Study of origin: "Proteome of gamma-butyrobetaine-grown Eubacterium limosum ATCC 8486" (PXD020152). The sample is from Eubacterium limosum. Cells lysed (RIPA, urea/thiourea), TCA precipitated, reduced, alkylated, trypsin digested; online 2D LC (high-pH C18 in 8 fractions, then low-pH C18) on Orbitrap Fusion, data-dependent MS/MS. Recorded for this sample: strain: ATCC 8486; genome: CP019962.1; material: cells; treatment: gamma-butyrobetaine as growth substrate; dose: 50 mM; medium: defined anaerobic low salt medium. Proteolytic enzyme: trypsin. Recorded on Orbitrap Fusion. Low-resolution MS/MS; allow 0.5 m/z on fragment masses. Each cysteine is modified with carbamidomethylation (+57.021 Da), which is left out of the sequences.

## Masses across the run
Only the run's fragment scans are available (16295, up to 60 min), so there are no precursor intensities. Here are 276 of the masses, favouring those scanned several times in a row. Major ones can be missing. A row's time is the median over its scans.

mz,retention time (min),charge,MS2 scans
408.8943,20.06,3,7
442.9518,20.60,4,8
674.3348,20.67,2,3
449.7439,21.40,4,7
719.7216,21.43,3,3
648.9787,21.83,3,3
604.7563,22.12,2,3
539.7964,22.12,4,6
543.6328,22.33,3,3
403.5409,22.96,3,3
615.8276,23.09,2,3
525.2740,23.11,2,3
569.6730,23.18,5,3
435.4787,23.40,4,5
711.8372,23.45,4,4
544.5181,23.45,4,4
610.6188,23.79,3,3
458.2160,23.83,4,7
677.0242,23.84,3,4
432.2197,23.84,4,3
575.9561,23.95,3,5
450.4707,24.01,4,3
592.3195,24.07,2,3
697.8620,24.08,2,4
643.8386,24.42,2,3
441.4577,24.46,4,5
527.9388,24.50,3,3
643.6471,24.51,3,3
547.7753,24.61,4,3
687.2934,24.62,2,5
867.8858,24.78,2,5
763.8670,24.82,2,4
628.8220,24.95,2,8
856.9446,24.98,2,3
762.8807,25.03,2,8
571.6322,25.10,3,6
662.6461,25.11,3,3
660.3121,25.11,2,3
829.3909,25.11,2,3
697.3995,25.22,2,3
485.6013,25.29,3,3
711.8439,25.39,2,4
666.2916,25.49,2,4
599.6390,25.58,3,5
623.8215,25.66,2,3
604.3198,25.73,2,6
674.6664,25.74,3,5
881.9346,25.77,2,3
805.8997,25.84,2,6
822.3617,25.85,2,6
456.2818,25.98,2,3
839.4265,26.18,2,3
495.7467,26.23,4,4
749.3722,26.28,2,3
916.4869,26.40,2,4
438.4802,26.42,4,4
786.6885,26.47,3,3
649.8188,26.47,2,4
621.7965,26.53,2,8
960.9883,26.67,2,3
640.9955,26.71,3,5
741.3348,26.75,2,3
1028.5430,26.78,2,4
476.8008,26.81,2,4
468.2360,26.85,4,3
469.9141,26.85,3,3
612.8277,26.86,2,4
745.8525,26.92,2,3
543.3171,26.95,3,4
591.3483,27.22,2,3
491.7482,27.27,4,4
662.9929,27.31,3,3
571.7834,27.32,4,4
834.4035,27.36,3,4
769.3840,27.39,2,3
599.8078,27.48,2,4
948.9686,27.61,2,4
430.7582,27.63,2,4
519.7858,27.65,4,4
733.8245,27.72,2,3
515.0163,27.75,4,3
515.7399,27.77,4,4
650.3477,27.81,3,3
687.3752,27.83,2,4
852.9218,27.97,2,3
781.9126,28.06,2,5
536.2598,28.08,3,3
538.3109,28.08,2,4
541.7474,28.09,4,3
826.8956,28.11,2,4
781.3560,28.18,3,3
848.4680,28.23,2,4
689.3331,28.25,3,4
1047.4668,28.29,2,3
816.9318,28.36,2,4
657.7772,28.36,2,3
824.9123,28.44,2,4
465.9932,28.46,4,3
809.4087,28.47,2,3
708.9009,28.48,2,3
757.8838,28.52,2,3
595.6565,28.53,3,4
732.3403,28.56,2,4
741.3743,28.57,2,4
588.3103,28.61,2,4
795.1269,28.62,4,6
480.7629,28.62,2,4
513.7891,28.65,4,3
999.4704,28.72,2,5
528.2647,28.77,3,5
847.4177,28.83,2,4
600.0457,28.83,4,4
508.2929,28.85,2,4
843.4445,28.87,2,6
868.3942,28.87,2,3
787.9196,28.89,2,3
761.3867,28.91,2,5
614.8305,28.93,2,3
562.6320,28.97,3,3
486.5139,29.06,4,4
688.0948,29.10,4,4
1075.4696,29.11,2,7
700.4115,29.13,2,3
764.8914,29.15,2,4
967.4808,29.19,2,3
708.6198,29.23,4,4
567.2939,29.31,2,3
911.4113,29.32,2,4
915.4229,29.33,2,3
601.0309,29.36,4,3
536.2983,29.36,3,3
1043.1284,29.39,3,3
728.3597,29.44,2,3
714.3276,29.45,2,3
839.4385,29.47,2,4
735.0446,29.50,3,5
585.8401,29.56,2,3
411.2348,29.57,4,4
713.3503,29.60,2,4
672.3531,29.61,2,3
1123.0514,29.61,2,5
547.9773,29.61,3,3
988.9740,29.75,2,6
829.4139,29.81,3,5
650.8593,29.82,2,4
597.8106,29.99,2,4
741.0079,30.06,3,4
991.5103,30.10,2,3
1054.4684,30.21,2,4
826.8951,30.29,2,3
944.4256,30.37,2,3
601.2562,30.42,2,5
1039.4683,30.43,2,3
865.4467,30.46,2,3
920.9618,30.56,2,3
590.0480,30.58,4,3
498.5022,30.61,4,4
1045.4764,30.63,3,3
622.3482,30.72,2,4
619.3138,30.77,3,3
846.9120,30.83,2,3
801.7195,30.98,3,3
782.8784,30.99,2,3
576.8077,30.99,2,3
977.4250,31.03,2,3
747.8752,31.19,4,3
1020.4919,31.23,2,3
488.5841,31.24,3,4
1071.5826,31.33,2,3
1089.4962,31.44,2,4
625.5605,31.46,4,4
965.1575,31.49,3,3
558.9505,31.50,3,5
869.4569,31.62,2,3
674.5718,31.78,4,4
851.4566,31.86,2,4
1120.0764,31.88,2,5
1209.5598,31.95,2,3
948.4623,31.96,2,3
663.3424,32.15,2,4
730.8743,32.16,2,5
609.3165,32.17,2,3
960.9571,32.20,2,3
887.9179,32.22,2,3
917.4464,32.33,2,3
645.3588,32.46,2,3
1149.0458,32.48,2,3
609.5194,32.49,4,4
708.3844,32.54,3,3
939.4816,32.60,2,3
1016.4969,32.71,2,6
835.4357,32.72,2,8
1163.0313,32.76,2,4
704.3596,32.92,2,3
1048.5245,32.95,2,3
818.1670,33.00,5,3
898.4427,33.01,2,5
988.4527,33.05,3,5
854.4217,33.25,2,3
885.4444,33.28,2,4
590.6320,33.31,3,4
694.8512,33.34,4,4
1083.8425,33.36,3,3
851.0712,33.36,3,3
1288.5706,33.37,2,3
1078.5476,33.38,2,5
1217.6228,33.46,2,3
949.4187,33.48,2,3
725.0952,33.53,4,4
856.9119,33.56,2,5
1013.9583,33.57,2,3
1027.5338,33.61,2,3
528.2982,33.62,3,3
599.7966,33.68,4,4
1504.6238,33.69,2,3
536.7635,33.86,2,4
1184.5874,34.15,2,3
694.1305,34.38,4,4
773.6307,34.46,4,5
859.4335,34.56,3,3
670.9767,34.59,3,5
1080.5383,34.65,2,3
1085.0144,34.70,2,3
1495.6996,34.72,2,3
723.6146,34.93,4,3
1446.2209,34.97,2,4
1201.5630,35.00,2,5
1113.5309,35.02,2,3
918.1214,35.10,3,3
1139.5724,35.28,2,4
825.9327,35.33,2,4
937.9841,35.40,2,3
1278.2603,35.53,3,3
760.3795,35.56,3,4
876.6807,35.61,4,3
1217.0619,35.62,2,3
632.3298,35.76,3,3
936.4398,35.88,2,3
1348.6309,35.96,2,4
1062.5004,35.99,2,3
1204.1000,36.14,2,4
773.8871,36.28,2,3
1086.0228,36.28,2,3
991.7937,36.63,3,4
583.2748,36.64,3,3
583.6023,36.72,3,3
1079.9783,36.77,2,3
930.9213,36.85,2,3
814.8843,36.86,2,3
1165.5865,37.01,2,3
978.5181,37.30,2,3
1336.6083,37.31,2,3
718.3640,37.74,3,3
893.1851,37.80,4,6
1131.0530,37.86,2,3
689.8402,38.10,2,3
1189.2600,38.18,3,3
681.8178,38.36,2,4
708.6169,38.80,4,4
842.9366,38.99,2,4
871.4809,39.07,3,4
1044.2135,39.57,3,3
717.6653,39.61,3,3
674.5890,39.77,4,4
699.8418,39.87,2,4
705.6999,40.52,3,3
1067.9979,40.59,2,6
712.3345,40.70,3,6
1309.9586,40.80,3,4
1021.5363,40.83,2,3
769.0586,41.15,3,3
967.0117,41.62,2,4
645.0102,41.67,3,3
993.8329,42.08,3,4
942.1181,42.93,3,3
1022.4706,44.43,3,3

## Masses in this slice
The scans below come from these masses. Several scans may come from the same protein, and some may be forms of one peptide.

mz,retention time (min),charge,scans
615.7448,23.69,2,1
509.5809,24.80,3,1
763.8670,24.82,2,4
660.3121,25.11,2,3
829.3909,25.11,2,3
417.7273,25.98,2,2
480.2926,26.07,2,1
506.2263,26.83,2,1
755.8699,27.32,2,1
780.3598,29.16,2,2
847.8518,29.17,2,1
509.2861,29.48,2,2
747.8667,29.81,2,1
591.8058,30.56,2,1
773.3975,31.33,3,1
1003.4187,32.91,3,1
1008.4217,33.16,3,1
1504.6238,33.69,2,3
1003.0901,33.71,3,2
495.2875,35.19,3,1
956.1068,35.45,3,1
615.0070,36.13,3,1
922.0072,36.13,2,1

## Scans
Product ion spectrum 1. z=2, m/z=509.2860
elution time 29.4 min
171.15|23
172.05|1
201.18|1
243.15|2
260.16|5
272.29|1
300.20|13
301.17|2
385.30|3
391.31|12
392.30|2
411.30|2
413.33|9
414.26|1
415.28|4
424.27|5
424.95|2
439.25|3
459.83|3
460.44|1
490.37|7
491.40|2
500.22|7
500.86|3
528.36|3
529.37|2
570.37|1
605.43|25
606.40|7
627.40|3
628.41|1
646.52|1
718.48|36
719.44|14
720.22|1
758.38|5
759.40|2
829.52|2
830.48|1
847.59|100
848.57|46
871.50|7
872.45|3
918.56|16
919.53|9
Suggested sequence: VAELDVMLK (prob. 99%)
Fragment annotation: 260.16 y2 | 391.31 y3 | 490.37 y4 | 605.43 y5 | 718.48 y6 | 847.59 y7 | 424.27 y7²⁺ | 918.56 y8 | 459.83 y8²⁺ | 171.15 b2 | 300.20 b3 | 413.33 b4 | 528.36 b5 | 627.40 b6 | 758.38 b7 | 871.50 b8 | 415.28 y7-H2O²⁺ | 385.30 a4 | 392.30 y3 13C | 414.26 b4 13C | 491.40 y4 13C | 529.37 b5 13C | 606.40 y5 13C | 628.41 b6 13C | 719.44 y6 13C | 759.40 b7 13C | 848.57 y7 13C | 872.45 b8 13C | 919.53 y8 13C

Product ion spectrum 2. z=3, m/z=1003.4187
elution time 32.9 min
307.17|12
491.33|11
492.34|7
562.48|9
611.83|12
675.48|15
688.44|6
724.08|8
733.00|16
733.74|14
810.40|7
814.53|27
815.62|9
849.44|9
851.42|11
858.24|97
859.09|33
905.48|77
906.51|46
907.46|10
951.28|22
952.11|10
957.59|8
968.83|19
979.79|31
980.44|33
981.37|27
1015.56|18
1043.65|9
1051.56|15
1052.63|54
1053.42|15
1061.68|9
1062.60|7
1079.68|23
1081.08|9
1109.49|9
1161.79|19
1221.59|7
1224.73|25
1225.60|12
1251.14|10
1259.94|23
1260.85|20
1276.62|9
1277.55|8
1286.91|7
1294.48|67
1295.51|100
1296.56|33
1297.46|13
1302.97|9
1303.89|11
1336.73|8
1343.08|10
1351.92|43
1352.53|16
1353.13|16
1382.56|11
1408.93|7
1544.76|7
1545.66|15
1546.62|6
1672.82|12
Suggested sequence: SMGEGPEYEAGWSYGADCGVN(deam)DLAAICK (prob. 90%)
Fragment annotation: 307.17 y2 | 491.33 y4 | 562.48 y5 | 675.48 y6 | 905.48 y8 | 1061.68 y10 | 1221.59 y11 | 1336.73 y12 | 733.00 y14²⁺ | 814.53 y15²⁺ | 858.24 y16²⁺ | 951.28 y17²⁺ | 979.79 y18²⁺ | 1079.68 y20²⁺ | 1302.97 y24²⁺ | 688.44 b7 | 851.42 b8 | 980.44 b9 | 1051.56 b10 | 1294.48 b12 | 1544.76 b14 | 1672.82 b16 | 1052.63 b20²⁺ | 1259.94 b24²⁺ | 1295.51 b25²⁺ | 1351.92 b26²⁺ | 724.08 y14-H2O²⁺ | 1276.62 b12-H2O | 1043.65 b20-H2O²⁺ or y10-H2O | 906.51 y8 13C | 1062.60 y10 13C | 1277.55 b12-H2O 13C

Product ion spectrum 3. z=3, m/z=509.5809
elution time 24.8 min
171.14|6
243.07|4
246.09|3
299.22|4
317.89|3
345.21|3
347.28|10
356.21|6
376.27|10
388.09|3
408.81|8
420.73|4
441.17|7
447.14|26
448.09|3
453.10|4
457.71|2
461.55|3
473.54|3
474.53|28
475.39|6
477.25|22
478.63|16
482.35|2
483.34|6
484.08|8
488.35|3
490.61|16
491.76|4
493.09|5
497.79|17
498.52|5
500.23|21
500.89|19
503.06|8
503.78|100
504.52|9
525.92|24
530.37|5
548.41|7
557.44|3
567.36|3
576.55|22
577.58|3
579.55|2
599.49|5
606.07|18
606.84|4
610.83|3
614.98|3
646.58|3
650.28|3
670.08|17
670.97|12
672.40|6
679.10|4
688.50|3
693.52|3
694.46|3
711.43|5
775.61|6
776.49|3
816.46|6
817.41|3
Suggested sequence: AVQGM(ox)ALEYATSNR (prob. 99%)
Fragment annotation: 376.27 y3 | 548.41 y5 | 711.43 y6 | 614.98 y11²⁺ | 171.14 b2 | 299.22 b3 | 816.46 b8 | 408.81 b8²⁺ | 490.61 b9²⁺ | 525.92 b10²⁺ | 576.55 b11²⁺ | 530.37 y5-H2O | 606.07 y11-H2O²⁺ | 670.08 y12-H2O²⁺ | 477.25 y4 or y8²⁺ | 503.78 prec-H2O³⁺ | 817.41 b8 13C

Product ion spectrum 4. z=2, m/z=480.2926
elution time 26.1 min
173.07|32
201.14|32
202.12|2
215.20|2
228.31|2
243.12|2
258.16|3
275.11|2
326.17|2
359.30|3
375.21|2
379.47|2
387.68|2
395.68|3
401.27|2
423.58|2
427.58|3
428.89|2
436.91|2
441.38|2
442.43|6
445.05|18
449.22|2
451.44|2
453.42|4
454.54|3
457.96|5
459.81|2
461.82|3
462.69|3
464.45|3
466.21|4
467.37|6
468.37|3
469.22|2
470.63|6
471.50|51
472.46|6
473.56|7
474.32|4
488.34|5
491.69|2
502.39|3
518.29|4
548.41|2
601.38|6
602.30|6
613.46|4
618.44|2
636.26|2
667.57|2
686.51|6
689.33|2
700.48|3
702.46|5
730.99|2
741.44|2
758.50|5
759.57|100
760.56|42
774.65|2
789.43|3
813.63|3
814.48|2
Suggested sequence: TVGTLLVEK (prob. 99%)
Fragment annotation: 375.21 y3 | 488.34 y4 | 601.38 y5 | 702.46 y6 | 759.57 y7 | 201.14 b2 | 359.30 b4 | 813.63 b8 | 173.07 a2 | 471.50 prec-H2O²⁺ | 760.56 y7 13C | 814.48 b8 13C

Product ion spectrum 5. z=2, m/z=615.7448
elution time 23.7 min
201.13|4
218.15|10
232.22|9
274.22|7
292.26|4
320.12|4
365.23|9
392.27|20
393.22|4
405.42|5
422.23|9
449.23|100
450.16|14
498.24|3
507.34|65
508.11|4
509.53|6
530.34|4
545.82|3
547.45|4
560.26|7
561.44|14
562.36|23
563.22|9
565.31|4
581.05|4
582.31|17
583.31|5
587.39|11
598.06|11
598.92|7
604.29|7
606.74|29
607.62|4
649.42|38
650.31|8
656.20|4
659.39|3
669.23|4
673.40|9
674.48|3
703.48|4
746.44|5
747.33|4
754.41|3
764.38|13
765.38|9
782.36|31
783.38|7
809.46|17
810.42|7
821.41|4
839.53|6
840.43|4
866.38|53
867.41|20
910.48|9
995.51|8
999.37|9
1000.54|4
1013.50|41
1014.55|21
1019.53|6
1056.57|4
Suggested sequence: GCFGCSIGCGR (prob. 99%)
Fragment annotation: 232.22 y2 | 392.27 y3 | 449.23 y4 | 562.36 y5 | 649.42 y6 | 809.46 y7 | 405.42 y7²⁺ | 866.38 y8 | 1013.50 y9 | 507.34 y9²⁺ | 587.39 y10²⁺ | 218.15 b2 | 365.23 b3 | 422.23 b4 | 582.31 b5 | 669.23 b6 | 782.36 b7 | 839.53 b8 | 999.37 b9 | 1056.57 b10 | 995.51 y9-H2O | 764.38 b7-H2O | 821.41 b8-H2O | 754.41 a7 | 606.74 prec-H2O²⁺ | 393.22 y3 13C | 450.16 y4 13C | 563.22 y5 13C | 583.31 b5 13C | 650.31 y6 13C | 783.38 b7 13C | 810.42 y7 13C | 867.41 y8 13C | 1000.54 b9 13C | 1014.55 y9 13C

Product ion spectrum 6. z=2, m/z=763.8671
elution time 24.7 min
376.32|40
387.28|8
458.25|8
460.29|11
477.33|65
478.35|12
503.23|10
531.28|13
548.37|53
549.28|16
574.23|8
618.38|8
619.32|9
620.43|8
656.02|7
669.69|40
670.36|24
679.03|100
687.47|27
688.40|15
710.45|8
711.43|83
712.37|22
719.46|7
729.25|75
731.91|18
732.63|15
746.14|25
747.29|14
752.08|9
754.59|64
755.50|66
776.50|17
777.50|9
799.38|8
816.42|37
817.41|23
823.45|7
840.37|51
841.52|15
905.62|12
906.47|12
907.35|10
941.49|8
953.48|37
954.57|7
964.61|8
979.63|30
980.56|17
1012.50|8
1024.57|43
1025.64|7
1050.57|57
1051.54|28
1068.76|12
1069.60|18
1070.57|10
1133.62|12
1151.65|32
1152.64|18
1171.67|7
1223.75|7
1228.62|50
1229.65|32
The same neutral mass as scan 3, at another charge and at about the same time. Recurring here: scan 3's b8, y3, y5 and y6.
Suggested sequence: AVQGM(ox)ALEYATSNR (prob. 99%)
Fragment annotation: 376.32 y3 | 477.33 y4 | 548.37 y5 | 711.43 y6 | 840.37 y7 | 953.48 y8 | 1024.57 y9 | 1171.67 y10 | 1228.62 y11 | 679.03 y12²⁺ | 503.23 b5 | 574.23 b6 | 687.47 b7 | 816.42 b8 | 979.63 b9 | 1050.57 b10 | 1151.65 b11 | 460.29 y4-NH3 | 823.45 y7-NH3 | 719.46 y13-H2O²⁺ | 670.36 b7-NH3 | 799.38 b8-NH3 | 1133.62 b11-H2O | 478.35 y4 13C | 549.28 y5 13C | 688.40 b7 13C | 712.37 y6 13C | 817.41 b8 13C | 841.52 y7 13C | 954.57 y8 13C | 980.56 b9 13C | 1025.64 y9 13C | 1051.54 b10 13C | 1152.64 b11 13C | 1229.65 y11 13C

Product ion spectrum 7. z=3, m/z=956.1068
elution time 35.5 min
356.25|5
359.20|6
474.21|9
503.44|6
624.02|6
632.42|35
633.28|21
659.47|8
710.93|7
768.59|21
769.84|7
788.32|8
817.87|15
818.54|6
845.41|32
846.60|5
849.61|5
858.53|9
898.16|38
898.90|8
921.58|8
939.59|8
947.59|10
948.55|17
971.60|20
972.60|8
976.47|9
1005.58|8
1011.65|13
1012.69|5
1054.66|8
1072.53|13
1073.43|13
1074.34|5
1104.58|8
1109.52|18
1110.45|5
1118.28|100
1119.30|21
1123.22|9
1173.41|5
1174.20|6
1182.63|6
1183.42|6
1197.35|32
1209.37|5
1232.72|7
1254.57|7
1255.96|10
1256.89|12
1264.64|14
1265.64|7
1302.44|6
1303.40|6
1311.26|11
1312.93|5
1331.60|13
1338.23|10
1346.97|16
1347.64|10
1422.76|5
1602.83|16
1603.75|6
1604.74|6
Suggested sequence: IEIFEPELTCVDGVCQMGENADLAR (prob. 99%)
Fragment annotation: 359.20 y3 | 474.21 y4 | 659.47 y6 | 788.32 y7 | 845.41 y8 | 976.47 y9 | 1104.58 y10 | 1264.64 y11 | 710.93 y13²⁺ | 768.59 y14²⁺ | 817.87 y15²⁺ | 898.16 y16²⁺ | 948.55 y17²⁺ | 1118.28 y20²⁺ | 1182.63 y21²⁺ | 1255.96 y22²⁺ | 1312.93 y23²⁺ | 356.25 b3 | 503.44 b4 | 632.42 b5 | 858.53 b7 | 971.60 b8 | 1072.53 b9 | 1232.72 b10 | 1331.60 b11 | 1602.83 b14 | 1011.65 b17²⁺ | 1197.35 b21²⁺ | 1254.57 b22²⁺ | 1311.26 b23²⁺ | 1346.97 b24²⁺ | 939.59 y17-H2O²⁺ | 1054.66 b9-H2O | 846.60 y8 13C | 972.60 b8 13C | 1265.64 y11 13C | 1603.75 b14 13C

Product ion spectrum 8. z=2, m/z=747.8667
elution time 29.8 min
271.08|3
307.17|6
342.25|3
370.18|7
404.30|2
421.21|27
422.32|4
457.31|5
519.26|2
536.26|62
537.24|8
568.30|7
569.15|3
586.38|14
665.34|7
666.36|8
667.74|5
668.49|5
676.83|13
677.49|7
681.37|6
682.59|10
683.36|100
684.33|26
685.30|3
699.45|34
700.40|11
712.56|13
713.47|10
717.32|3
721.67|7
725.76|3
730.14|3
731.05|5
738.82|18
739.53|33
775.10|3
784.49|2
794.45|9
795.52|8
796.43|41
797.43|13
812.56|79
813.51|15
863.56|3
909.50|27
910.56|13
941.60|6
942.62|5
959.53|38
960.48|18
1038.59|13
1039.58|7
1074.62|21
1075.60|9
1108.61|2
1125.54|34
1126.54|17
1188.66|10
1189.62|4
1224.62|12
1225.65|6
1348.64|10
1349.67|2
Suggested sequence: AAQVSELIFDNCK (prob. 99%)
Fragment annotation: 307.17 y2 | 421.21 y3 | 536.26 y4 | 683.36 y5 | 796.43 y6 | 909.50 y7 | 1038.59 y8 | 1125.54 y9 | 1224.62 y10 | 676.83 y11²⁺ | 712.56 y12²⁺ | 271.08 b3 | 370.18 b4 | 457.31 b5 | 586.38 b6 | 699.45 b7 | 812.56 b8 | 959.53 b9 | 1074.62 b10 | 1188.66 b11 | 1348.64 b12 | 404.30 y3-NH3 | 519.26 y4-NH3 | 665.34 y5-H2O | 666.36 y5-NH3 | 1108.61 y9-NH3 | 568.30 b6-H2O | 681.37 b7-H2O | 794.45 b8-H2O | 941.60 b9-H2O | 342.25 a4 | 784.49 a8 | 738.82 prec-H2O²⁺ | 422.32 y3 13C | 537.24 y4 13C | 569.15 b6-H2O 13C | 684.33 y5 13C | 700.40 b7 13C | 797.43 y6 13C | 813.51 b8 13C | 910.56 y7 13C | 960.48 b9 13C | 1039.58 y8 13C | 1075.60 b10 13C | 1126.54 y9 13C | 1189.62 b11 13C | 1225.65 y10 13C | 1349.67 b12 13C

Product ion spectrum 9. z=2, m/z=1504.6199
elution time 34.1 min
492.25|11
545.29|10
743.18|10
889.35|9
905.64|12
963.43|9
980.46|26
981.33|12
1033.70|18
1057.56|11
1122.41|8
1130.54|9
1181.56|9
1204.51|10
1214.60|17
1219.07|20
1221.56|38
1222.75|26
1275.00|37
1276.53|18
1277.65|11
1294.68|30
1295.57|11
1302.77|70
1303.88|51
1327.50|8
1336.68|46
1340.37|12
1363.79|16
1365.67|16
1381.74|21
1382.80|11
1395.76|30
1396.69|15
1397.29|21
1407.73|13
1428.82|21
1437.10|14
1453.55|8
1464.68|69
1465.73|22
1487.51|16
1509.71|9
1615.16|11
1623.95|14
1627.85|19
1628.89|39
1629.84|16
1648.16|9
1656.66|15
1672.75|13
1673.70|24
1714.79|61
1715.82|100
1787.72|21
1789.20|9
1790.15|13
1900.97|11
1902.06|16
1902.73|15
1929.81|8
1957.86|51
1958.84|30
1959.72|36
The same neutral mass as scan 2, at another charge. Shared peaks include scan 2's b9, b12, b16, y8, y11, y12 and y24²⁺.
Suggested sequence: SMGEGPEYEAGWSYGADCGVN(deam)DLAAICK (prob. 75%)
Fragment annotation: 905.64 y8 | 1221.56 y11 | 1336.68 y12 | 1407.73 y13 | 1464.68 y14 | 1627.85 y15 | 1714.79 y16 | 1900.97 y17 | 1957.86 y18 | 1302.77 y24²⁺ | 1395.76 y26²⁺ | 980.46 b9 | 1294.68 b12 | 1381.74 b13 | 1672.75 b16 | 1787.72 b17 | 545.29 y5-NH3 | 1204.51 y11-NH3 | 963.43 b9-NH3 | 1276.53 b12-H2O | 1929.81 b18-H2O | 981.33 b9 13C | 1222.75 y11 13C | 1277.65 b12-H2O 13C | 1295.57 b12 13C | 1382.80 b13 13C | 1465.73 y14 13C | 1902.06 y17 13C | 1958.84 y18 13C

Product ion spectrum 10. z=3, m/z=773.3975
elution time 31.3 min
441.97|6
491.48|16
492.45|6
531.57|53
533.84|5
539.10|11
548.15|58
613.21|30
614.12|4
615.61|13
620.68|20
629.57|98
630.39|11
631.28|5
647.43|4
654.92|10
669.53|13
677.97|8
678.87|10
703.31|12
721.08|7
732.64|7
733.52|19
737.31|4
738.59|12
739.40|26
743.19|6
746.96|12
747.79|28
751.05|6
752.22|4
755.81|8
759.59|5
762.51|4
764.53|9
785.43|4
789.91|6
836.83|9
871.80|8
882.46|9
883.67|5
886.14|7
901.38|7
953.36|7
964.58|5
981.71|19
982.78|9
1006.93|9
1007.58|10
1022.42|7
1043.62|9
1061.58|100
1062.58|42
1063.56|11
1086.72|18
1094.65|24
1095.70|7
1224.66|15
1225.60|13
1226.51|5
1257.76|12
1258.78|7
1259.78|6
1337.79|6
Suggested sequence: RVDSLPDVVLYPSETEEIEK (prob. 99%)
Fragment annotation: 647.43 y5 | 1061.58 y9 | 531.57 y9²⁺ | 1224.66 y10 | 613.21 y10²⁺ | 882.46 b8 | 441.97 b8²⁺ | 981.71 b9 | 491.48 b9²⁺ | 1094.65 b10 | 548.15 b10²⁺ | 1257.76 b11 | 629.57 b11²⁺ | 677.97 b12²⁺ | 836.83 b15²⁺ | 1086.72 b19²⁺ | 1043.62 y9-H2O | 759.59 y13-H2O²⁺ | 539.10 b10-H2O²⁺ | 982.78 b9 13C | 1062.58 y9 13C | 1095.70 b10 13C | 1225.60 y10 13C | 1258.78 b11 13C

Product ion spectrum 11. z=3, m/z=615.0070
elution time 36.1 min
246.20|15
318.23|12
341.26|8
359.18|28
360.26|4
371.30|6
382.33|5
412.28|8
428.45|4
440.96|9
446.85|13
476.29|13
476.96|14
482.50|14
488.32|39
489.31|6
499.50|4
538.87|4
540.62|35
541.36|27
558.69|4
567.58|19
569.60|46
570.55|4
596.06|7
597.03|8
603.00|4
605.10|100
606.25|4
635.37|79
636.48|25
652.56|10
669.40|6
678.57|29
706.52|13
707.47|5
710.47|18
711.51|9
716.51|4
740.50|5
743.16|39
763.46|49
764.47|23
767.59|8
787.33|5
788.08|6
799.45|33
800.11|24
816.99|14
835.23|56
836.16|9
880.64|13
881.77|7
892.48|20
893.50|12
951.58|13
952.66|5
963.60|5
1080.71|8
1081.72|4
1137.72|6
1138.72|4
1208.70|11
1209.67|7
Suggested sequence: IGVAAQGLGLAEGAFEIAR (prob. 99%)
Fragment annotation: 246.20 y2 | 359.18 y3 | 488.32 y4 | 635.37 y5 | 318.23 y5²⁺ | 706.52 y6 | 763.46 y7 | 382.33 y7²⁺ | 892.48 y8 | 446.85 y8²⁺ | 963.60 y9 | 482.50 y9²⁺ | 538.87 y10²⁺ | 567.58 y11²⁺ | 652.56 y13²⁺ | 716.51 y14²⁺ | 787.33 y16²⁺ | 412.28 b5 | 710.47 b8 | 767.59 b9 | 880.64 b10 | 440.96 b10²⁺ | 951.58 b11 | 476.29 b11²⁺ | 1080.71 b12 | 540.62 b12²⁺ | 1137.72 b13 | 569.60 b13²⁺ | 1208.70 b14 | 605.10 b14²⁺ | 678.57 b15²⁺ | 743.16 b16²⁺ | 799.45 b17²⁺ | 835.23 b18²⁺ | 596.06 b14-H2O²⁺ | 669.40 b15-H2O²⁺ | 360.26 y3 13C | 489.31 y4 13C | 636.48 y5 13C | 711.51 b8 13C | 764.47 y7 13C | 881.77 b10 13C | 893.50 y8 13C | 952.66 b11 13C | 1081.72 b12 13C | 1138.72 b13 13C | 1209.67 b14 13C

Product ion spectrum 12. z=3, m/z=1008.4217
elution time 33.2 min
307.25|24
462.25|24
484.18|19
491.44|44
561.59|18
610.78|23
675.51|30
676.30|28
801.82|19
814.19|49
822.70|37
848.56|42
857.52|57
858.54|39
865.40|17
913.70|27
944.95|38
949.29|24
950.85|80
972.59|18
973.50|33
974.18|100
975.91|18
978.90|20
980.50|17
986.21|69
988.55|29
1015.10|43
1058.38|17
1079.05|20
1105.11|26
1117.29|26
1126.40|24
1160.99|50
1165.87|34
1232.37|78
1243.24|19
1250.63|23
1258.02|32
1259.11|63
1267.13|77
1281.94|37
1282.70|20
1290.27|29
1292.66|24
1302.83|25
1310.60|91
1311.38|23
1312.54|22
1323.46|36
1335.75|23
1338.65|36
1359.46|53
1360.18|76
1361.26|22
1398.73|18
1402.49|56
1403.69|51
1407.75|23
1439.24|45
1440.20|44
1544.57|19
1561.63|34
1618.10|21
Against scan 2, the neutral mass is about 15.01 Da heavier. Shared peaks include that scan's y2, y4, y6, y15²⁺ and y17²⁺. Moved by the same mass, divided by the ion's charge: scan 2's b24²⁺ to 1267.13, b25²⁺ to 1302.83, b26²⁺ to 1359.46.
Suggested sequence: SM(ox)GEGPEYEAGWSYGADCGVNDLAAICK (prob. 90%)
Fragment annotation: 307.25 y2 | 491.44 y4 | 675.51 y6 | 610.78 y11²⁺ | 1335.75 y12 | 814.19 y15²⁺ | 857.52 y16²⁺ | 950.85 y17²⁺ | 978.90 y18²⁺ | 1079.05 y20²⁺ | 1160.99 y21²⁺ | 1310.60 b12 | 1117.29 b21²⁺ | 1267.13 b24²⁺ | 1302.83 b25²⁺ | 1359.46 b26²⁺ | 1439.24 b27²⁺ | 973.50 b18-H2O²⁺ | 1258.02 b24-H2O²⁺

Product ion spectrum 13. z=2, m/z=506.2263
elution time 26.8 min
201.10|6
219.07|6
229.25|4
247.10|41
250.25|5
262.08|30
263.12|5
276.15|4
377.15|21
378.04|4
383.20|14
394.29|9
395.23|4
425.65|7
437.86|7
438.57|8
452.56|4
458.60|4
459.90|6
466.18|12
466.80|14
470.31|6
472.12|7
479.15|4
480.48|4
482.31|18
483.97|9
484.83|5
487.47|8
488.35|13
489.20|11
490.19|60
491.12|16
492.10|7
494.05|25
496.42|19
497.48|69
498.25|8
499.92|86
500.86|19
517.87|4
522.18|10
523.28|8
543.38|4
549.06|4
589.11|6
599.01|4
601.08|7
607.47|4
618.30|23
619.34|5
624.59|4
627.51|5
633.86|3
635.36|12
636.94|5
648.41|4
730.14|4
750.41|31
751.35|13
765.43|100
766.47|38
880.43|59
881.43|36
Suggested sequence: MDFQLDDK (prob. 99%)
Fragment annotation: 262.08 y2 | 377.15 y3 | 490.19 y4 | 618.30 y5 | 765.43 y6 | 383.20 y6²⁺ | 880.43 y7 | 247.10 b2 | 394.29 b3 | 522.18 b4 | 635.36 b5 | 750.41 b6 | 219.07 a2 | 497.48 prec-H2O²⁺ | 378.04 y3 13C | 491.12 y4 13C | 619.34 y5 13C | 751.35 b6 13C | 766.47 y6 13C | 881.43 y7 13C

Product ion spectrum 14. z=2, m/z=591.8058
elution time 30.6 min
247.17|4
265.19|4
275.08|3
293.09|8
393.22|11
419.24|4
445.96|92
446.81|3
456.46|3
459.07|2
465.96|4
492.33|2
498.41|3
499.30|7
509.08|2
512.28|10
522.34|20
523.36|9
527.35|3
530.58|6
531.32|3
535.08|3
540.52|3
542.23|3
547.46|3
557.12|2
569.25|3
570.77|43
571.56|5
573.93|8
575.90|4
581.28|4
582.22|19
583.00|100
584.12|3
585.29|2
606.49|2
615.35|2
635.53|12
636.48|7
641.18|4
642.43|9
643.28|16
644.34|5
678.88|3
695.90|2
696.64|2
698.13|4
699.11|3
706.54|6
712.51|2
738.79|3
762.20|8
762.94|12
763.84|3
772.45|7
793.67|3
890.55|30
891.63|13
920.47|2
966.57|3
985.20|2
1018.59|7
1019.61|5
Suggested sequence: EYPSALEFVK (prob. 99%)
Fragment annotation: 393.22 y3 | 522.34 y4 | 635.53 y5 | 706.54 y6 | 890.55 y8 | 445.96 y8²⁺ | 293.09 b2 | 275.08 b2-H2O | 643.28 b6-H2O | 772.45 b7-H2O | 1018.59 b9-H2O | 265.19 a2 | 583.00 prec-H2O²⁺ | 523.36 y4 13C | 644.34 b6-H2O 13C | 891.63 y8 13C | 1019.61 b9-H2O 13C

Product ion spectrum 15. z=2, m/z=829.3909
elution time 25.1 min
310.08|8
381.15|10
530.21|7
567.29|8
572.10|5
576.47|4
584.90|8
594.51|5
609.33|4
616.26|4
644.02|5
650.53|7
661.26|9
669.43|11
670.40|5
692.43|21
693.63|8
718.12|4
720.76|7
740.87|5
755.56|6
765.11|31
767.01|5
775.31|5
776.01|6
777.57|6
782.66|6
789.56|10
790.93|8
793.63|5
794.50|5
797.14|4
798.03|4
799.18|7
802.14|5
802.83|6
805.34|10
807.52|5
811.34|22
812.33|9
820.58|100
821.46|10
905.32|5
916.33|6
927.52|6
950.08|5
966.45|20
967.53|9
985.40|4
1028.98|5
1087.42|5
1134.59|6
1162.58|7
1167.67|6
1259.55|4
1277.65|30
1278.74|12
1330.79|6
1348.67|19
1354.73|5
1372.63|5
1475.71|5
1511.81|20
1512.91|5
Suggested sequence: ERDETSTFPVDAYK (prob. 99%)
Fragment annotation: 381.15 y3 | 692.43 y6 | 1372.63 y12 | 765.11 y13²⁺ | 530.21 b4 | 966.45 b8 | 1162.58 b10 | 1277.65 b11 | 1348.67 b12 | 1354.73 y12-H2O | 1259.55 b11-H2O | 1330.79 b12-H2O | 1134.59 a10 | 1511.81 b13 or y13-NH3 | 820.58 prec-H2O²⁺ | 693.63 y6 13C | 967.53 b8 13C | 1278.74 b11 13C

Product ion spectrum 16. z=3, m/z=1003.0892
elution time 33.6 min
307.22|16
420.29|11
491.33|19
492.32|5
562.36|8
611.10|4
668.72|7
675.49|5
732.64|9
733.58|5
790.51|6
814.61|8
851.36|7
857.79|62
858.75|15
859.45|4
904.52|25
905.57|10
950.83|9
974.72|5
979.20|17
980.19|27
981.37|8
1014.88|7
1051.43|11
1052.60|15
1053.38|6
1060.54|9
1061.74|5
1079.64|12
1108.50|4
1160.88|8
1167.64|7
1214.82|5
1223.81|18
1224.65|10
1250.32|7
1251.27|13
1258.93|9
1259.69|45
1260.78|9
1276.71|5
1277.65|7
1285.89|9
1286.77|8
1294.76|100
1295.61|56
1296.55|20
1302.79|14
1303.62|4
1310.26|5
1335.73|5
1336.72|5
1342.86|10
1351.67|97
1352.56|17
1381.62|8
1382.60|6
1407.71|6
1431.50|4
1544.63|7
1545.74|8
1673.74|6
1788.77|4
Compared with scan 2, the neutral mass is about 0.99 Da lighter. Shared peaks include that scan's b20²⁺, y2, y4, y5, y6, y14²⁺, y16²⁺ and y17²⁺.
Suggested sequence: SMGEGPEYEAGWSYGADCGVNDLAAICK (prob. 99%)
Fragment annotation: 307.22 y2 | 420.29 y3 | 491.33 y4 | 562.36 y5 | 675.49 y6 | 790.51 y7 | 904.52 y8 | 1060.54 y10 | 611.10 y11²⁺ | 1335.73 y12 | 732.64 y14²⁺ | 857.79 y16²⁺ | 950.83 y17²⁺ | 979.20 y18²⁺ | 851.36 b8 | 1051.43 b10 | 1108.50 b11 | 1381.62 b13 | 1544.63 b14 | 974.72 b18²⁺ | 1052.60 b20²⁺ | 1223.81 b23²⁺ | 1258.93 b24²⁺ | 1294.76 b25²⁺ | 492.32 y4 13C | 905.57 y8 13C | 1061.74 y10 13C | 1336.72 y12 13C | 1382.60 b13 13C | 1545.74 b14 13C

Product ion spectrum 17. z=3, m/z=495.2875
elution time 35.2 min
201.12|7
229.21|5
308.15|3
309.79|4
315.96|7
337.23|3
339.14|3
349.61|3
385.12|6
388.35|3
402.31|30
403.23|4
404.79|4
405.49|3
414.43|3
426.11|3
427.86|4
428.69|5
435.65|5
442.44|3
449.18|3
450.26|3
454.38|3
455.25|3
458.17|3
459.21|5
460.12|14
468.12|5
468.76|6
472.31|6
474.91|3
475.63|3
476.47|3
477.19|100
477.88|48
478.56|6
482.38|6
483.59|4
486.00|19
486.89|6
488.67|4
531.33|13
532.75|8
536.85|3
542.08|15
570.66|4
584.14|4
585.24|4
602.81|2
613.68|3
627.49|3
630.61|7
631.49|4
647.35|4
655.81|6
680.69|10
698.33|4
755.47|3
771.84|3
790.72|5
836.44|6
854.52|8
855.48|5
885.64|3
Suggested sequence: ETIQILGVVEGAVR (prob. 99%)
Fragment annotation: 402.31 y4 | 531.33 y5 | 627.49 y12²⁺ | 472.31 b4 | 755.47 b7 | 854.52 b8 | 477.19 b9²⁺ | 542.08 b10²⁺ | 403.23 y4 13C | 855.48 b8 13C

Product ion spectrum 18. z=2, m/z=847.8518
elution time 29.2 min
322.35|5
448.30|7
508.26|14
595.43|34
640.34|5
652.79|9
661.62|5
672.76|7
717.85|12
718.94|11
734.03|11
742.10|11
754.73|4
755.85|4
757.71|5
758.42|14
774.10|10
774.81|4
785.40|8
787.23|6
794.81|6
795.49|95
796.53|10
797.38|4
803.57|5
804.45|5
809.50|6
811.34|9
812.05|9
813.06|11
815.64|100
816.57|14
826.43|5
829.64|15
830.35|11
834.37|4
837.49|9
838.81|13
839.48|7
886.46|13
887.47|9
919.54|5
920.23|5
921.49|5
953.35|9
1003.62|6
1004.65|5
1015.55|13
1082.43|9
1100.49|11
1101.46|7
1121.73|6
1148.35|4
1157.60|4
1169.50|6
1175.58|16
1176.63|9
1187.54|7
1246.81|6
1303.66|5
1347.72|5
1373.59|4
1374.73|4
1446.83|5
Suggested sequence: EMMQCEAGYSSVFR (prob. 99%)
Fragment annotation: 322.35 y2 | 595.43 y5 | 758.42 y6 | 815.64 y7 | 886.46 y8 | 1015.55 y9 | 1175.58 y10 | 1303.66 y11 | 717.85 y12²⁺ | 1100.49 b9 | 1187.54 b10 | 1373.59 b12 | 1157.60 y10-H2O | 1082.43 b9-H2O | 1169.50 b10-H2O | 508.26 y4 or y9²⁺ | 838.81 prec-H2O²⁺ | 816.57 y7 13C | 887.47 y8 13C | 1101.46 b9 13C | 1176.63 y10 13C | 1374.73 b12 13C

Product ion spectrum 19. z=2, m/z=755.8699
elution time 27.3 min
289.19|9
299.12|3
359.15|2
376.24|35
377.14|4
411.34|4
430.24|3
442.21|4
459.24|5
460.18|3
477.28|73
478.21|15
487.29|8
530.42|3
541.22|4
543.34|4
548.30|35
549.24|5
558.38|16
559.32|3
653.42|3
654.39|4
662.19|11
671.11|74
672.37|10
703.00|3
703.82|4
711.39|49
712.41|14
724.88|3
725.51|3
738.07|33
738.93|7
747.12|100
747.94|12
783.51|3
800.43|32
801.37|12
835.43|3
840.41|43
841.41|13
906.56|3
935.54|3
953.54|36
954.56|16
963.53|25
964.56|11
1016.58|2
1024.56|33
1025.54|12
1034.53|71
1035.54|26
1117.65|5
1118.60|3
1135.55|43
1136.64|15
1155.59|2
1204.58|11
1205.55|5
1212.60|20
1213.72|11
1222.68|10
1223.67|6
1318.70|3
Compared with scan 6, the neutral mass is about 15.99 Da lighter. Recurring here: scan 6's y3, y4, y5, y6, y7, y8 and y9. Moved by the same mass: scan 6's b5 to 487.29, b6 to 558.38, b8 to 800.43, b9 to 963.53, b10 to 1034.53.
Suggested sequence: AVQGMALEYATSNR (prob. 99%)
Fragment annotation: 289.19 y2 | 376.24 y3 | 477.28 y4 | 548.30 y5 | 711.39 y6 | 840.41 y7 | 953.54 y8 | 1024.56 y9 | 1155.59 y10 | 1212.60 y11 | 671.11 y12²⁺ | 299.12 b3 | 487.29 b5 | 558.38 b6 | 800.43 b8 | 963.53 b9 | 1034.53 b10 | 1135.55 b11 | 1222.68 b12 | 359.15 y3-NH3 | 541.22 b6-NH3 | 653.42 b7-H2O | 654.39 b7-NH3 | 783.51 b8-NH3 | 1016.58 b10-H2O | 1117.65 b11-H2O | 1204.58 b12-H2O | 1318.70 b13-H2O | 747.12 prec-H2O²⁺ | 377.14 y3 13C | 478.21 y4 13C | 549.24 y5 13C | 559.32 b6 13C | 712.41 y6 13C | 801.37 b8 13C | 841.41 y7 13C | 954.56 y8 13C | 964.56 b9 13C | 1025.54 y9 13C | 1035.54 b10 13C | 1136.64 b11 13C | 1213.72 y11 13C | 1223.67 b12 13C

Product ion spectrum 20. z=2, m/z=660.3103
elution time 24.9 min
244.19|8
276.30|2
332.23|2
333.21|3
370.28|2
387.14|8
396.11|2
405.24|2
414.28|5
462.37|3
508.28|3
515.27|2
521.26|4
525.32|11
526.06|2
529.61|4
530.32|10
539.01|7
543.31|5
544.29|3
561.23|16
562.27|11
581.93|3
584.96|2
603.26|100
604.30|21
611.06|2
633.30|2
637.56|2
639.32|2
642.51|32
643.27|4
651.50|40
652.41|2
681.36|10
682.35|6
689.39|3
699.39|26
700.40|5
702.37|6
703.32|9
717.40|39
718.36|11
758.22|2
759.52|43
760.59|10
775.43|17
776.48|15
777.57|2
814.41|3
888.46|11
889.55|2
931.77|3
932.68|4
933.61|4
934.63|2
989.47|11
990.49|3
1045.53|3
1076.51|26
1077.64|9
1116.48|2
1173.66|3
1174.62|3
Suggested sequence: GWSTEGVPTEEK (prob. 99%)
Fragment annotation: 276.30 y2 | 405.24 y3 | 603.26 y5 | 702.37 y6 | 759.52 y7 | 888.46 y8 | 989.47 y9 | 1076.51 y10 | 244.19 b2 | 561.23 b5 | 717.40 b7 | 814.41 b8 | 1173.66 b11 | 387.14 y3-H2O | 414.28 b4-H2O | 543.31 b5-H2O | 699.39 b7-H2O | 689.39 a7 | 651.50 prec-H2O²⁺ | 604.30 y5 13C | 700.40 b7-H2O 13C | 718.36 b7 13C | 760.59 y7 13C | 889.55 y8 13C | 990.49 y9 13C | 1077.64 y10 13C

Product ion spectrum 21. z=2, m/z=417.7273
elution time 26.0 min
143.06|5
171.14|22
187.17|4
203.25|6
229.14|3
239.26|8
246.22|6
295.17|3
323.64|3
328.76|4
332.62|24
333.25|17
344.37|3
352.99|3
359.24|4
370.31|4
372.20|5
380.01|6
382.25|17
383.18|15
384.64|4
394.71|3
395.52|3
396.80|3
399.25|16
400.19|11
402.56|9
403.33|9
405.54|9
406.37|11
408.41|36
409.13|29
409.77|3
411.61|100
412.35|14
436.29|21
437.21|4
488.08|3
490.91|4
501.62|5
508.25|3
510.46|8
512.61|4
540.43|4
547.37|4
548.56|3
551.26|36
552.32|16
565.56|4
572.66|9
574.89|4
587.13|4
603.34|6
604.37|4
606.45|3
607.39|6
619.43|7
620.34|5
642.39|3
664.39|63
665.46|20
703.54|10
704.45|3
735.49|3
Suggested sequence: unknown

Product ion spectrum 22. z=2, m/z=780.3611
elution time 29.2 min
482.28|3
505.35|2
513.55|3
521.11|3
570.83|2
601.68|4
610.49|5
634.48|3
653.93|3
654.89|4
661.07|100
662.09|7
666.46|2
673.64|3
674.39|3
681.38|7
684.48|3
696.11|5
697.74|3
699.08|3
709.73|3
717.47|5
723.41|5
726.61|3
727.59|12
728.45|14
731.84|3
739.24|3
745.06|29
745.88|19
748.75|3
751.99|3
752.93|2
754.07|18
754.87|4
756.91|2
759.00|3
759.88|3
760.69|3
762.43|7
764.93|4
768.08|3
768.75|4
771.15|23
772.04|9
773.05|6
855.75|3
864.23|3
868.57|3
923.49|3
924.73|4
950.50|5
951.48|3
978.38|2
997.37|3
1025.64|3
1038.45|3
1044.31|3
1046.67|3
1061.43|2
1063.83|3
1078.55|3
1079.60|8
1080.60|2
Suggested sequence: M(ox)EGFGVELAQGSYR (prob. 90%)
Fragment annotation: 482.28 y4 | 610.49 y5 | 681.38 y6 | 923.49 y8 | 1079.60 y10 | 950.50 b9 | 1078.55 b10 | 771.15 prec-H2O²⁺ | 951.48 b9 13C | 1080.60 y10 13C

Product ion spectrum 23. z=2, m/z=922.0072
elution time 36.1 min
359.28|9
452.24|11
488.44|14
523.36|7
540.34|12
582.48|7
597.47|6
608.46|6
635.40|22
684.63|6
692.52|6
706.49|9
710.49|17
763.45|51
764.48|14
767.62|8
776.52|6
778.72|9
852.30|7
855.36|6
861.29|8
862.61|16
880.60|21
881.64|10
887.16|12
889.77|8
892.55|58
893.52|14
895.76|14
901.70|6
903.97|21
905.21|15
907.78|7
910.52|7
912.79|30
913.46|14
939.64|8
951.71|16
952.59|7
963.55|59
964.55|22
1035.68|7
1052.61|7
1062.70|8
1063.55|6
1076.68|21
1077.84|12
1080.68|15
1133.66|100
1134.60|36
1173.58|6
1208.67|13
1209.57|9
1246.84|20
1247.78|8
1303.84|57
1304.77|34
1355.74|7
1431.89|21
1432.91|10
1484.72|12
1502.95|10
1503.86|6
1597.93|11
The same neutral mass as scan 11, at another charge and at about the same time. Recurring here: that scan's b14, y3, y4, y5, y6, y7, y8 and y9.
Suggested sequence: IGVAAQGLGLAEGAFEIAR (prob. 99%)
Fragment annotation: 359.28 y3 | 488.44 y4 | 635.40 y5 | 706.49 y6 | 763.45 y7 | 892.55 y8 | 963.55 y9 | 1076.68 y10 | 1133.66 y11 | 1246.84 y12 | 1303.84 y13 | 1431.89 y14 | 1502.95 y15 | 540.34 b6 | 597.47 b7 | 710.49 b8 | 767.62 b9 | 880.60 b10 | 951.71 b11 | 1080.68 b12 | 1208.67 b14 | 1355.74 b15 | 1597.93 b17 | 778.72 y16-H2O²⁺ | 523.36 b6-NH3 | 692.52 b8-H2O | 862.61 b10-H2O | 1062.70 b12-H2O | 1052.61 a12 | 764.48 y7 13C | 881.64 b10 13C | 893.52 y8 13C | 952.59 b11 13C | 964.55 y9 13C | 1063.55 b12-H2O 13C | 1077.84 y10 13C | 1134.60 y11 13C | 1209.57 b14 13C | 1247.78 y12 13C | 1304.77 y13 13C | 1432.91 y14 13C | 1503.86 y15 13C

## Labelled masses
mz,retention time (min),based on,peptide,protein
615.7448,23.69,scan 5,GCFGCSIGCGR,Aldehyde ferredoxin oxidoreductase (A0AAC9W3R8)
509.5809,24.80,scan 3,AVQGM(ox)ALEYATSNR,Aldehyde ferredoxin oxidoreductase (A0AAC9W3R8)
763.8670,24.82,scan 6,AVQGM(ox)ALEYATSNR,Aldehyde ferredoxin oxidoreductase (A0AAC9W3R8)
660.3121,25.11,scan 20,GWSTEGVPTEEK,Aldehyde ferredoxin oxidoreductase (A0AAC9W3R8)
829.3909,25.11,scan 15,ERDETSTFPVDAYK,Acyl-CoA dehydrogenase (A0AAC9W273)
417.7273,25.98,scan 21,not assigned,-
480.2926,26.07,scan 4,TVGTLLVEK,Arsenical resistance operon transcriptional repressor ArsD (A0AAC9QTF0)
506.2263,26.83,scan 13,MDFQLDDK,Acyl-CoA dehydrogenase (A0AAC9W273)
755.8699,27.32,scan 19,AVQGMALEYATSNR,Aldehyde ferredoxin oxidoreductase (A0AAC9W3R8)
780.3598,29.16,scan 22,M(ox)EGFGVELAQGSYR,Aldehyde ferredoxin oxidoreductase (A0AAC9W3R8)
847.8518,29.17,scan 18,EMMQCEAGYSSVFR,FAD-binding oxidoreductase (A0AAC9W3A1)
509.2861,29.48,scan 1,VAELDVMLK,Aldehyde ferredoxin oxidoreductase (A0AAC9W3R8)
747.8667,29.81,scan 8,AAQVSELIFDNCK,Acyl-CoA dehydrogenase (A0AAC9W273)
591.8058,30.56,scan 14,EYPSALEFVK,Arsenical resistance operon transcriptional repressor ArsD (A0AAC9QTF0)
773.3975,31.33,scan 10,RVDSLPDVVLYPSETEEIEK,FAD-binding oxidoreductase (A0AAC9W3A1)
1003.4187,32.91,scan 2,SMGEGPEYEAGWSYGADCGVN(deam)DLAAICK,Aldehyde ferredoxin oxidoreductase (A0AAC9W3R8)
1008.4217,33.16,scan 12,SM(ox)GEGPEYEAGWSYGADCGVNDLAAICK,Aldehyde ferredoxin oxidoreductase (A0AAC9W3R8)
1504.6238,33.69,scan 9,SMGEGPEYEAGWSYGADCGVN(deam)DLAAICK (uncertain),"Aldehyde ferredoxin oxidoreductase (A0AAC9W3R8), if the peptide is right"
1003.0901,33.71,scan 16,SMGEGPEYEAGWSYGADCGVNDLAAICK,Aldehyde ferredoxin oxidoreductase (A0AAC9W3R8)
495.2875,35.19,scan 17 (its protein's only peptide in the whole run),ETIQILGVVEGAVR,Peptidase S24/S26A/S26B/S26C domain-containing protein (A0AAC9QXA7) (rests on one peptide)
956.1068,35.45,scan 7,IEIFEPELTCVDGVCQMGENADLAR,Arsenical resistance operon transcriptional repressor ArsD (A0AAC9QTF0)
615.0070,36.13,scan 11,IGVAAQGLGLAEGAFEIAR,Acyl-CoA dehydrogenase (A0AAC9W273)
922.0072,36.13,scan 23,IGVAAQGLGLAEGAFEIAR,Acyl-CoA dehydrogenase (A0AAC9W273)

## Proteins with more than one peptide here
- Scans 1, 2, 3, 5, 6, 12, 16, 19, 20 and 22: 6 peptides of Aldehyde ferredoxin oxidoreductase (B2M23_16025, A0AAC9W3R8). These scans cover residues 287-297, 308-335, 393-406, 432-445, 566-574 and 581-592 of its 598 residues. Scan 9 may belong here too.
- Scans 4, 7 and 14: 3 peptides of Arsenical resistance operon transcriptional repressor ArsD (B2M23_07415, A0AAC9QTF0). These scans cover residues 4-28, 60-68 and 87-96 of its 103 residues.
- Scans 8, 11, 13, 15 and 23: 4 peptides of Acyl-CoA dehydrogenase (B2M23_07600, A0AAC9W273). These scans cover residues 1-8, 30-43, 206-218 and 244-262 of its 379 residues.
- Scans 10 and 18: 2 peptides of FAD-binding oxidoreductase (B2M23_09225, A0AAC9W3A1). These scans cover residues 120-139 and 331-344 of its 580 residues.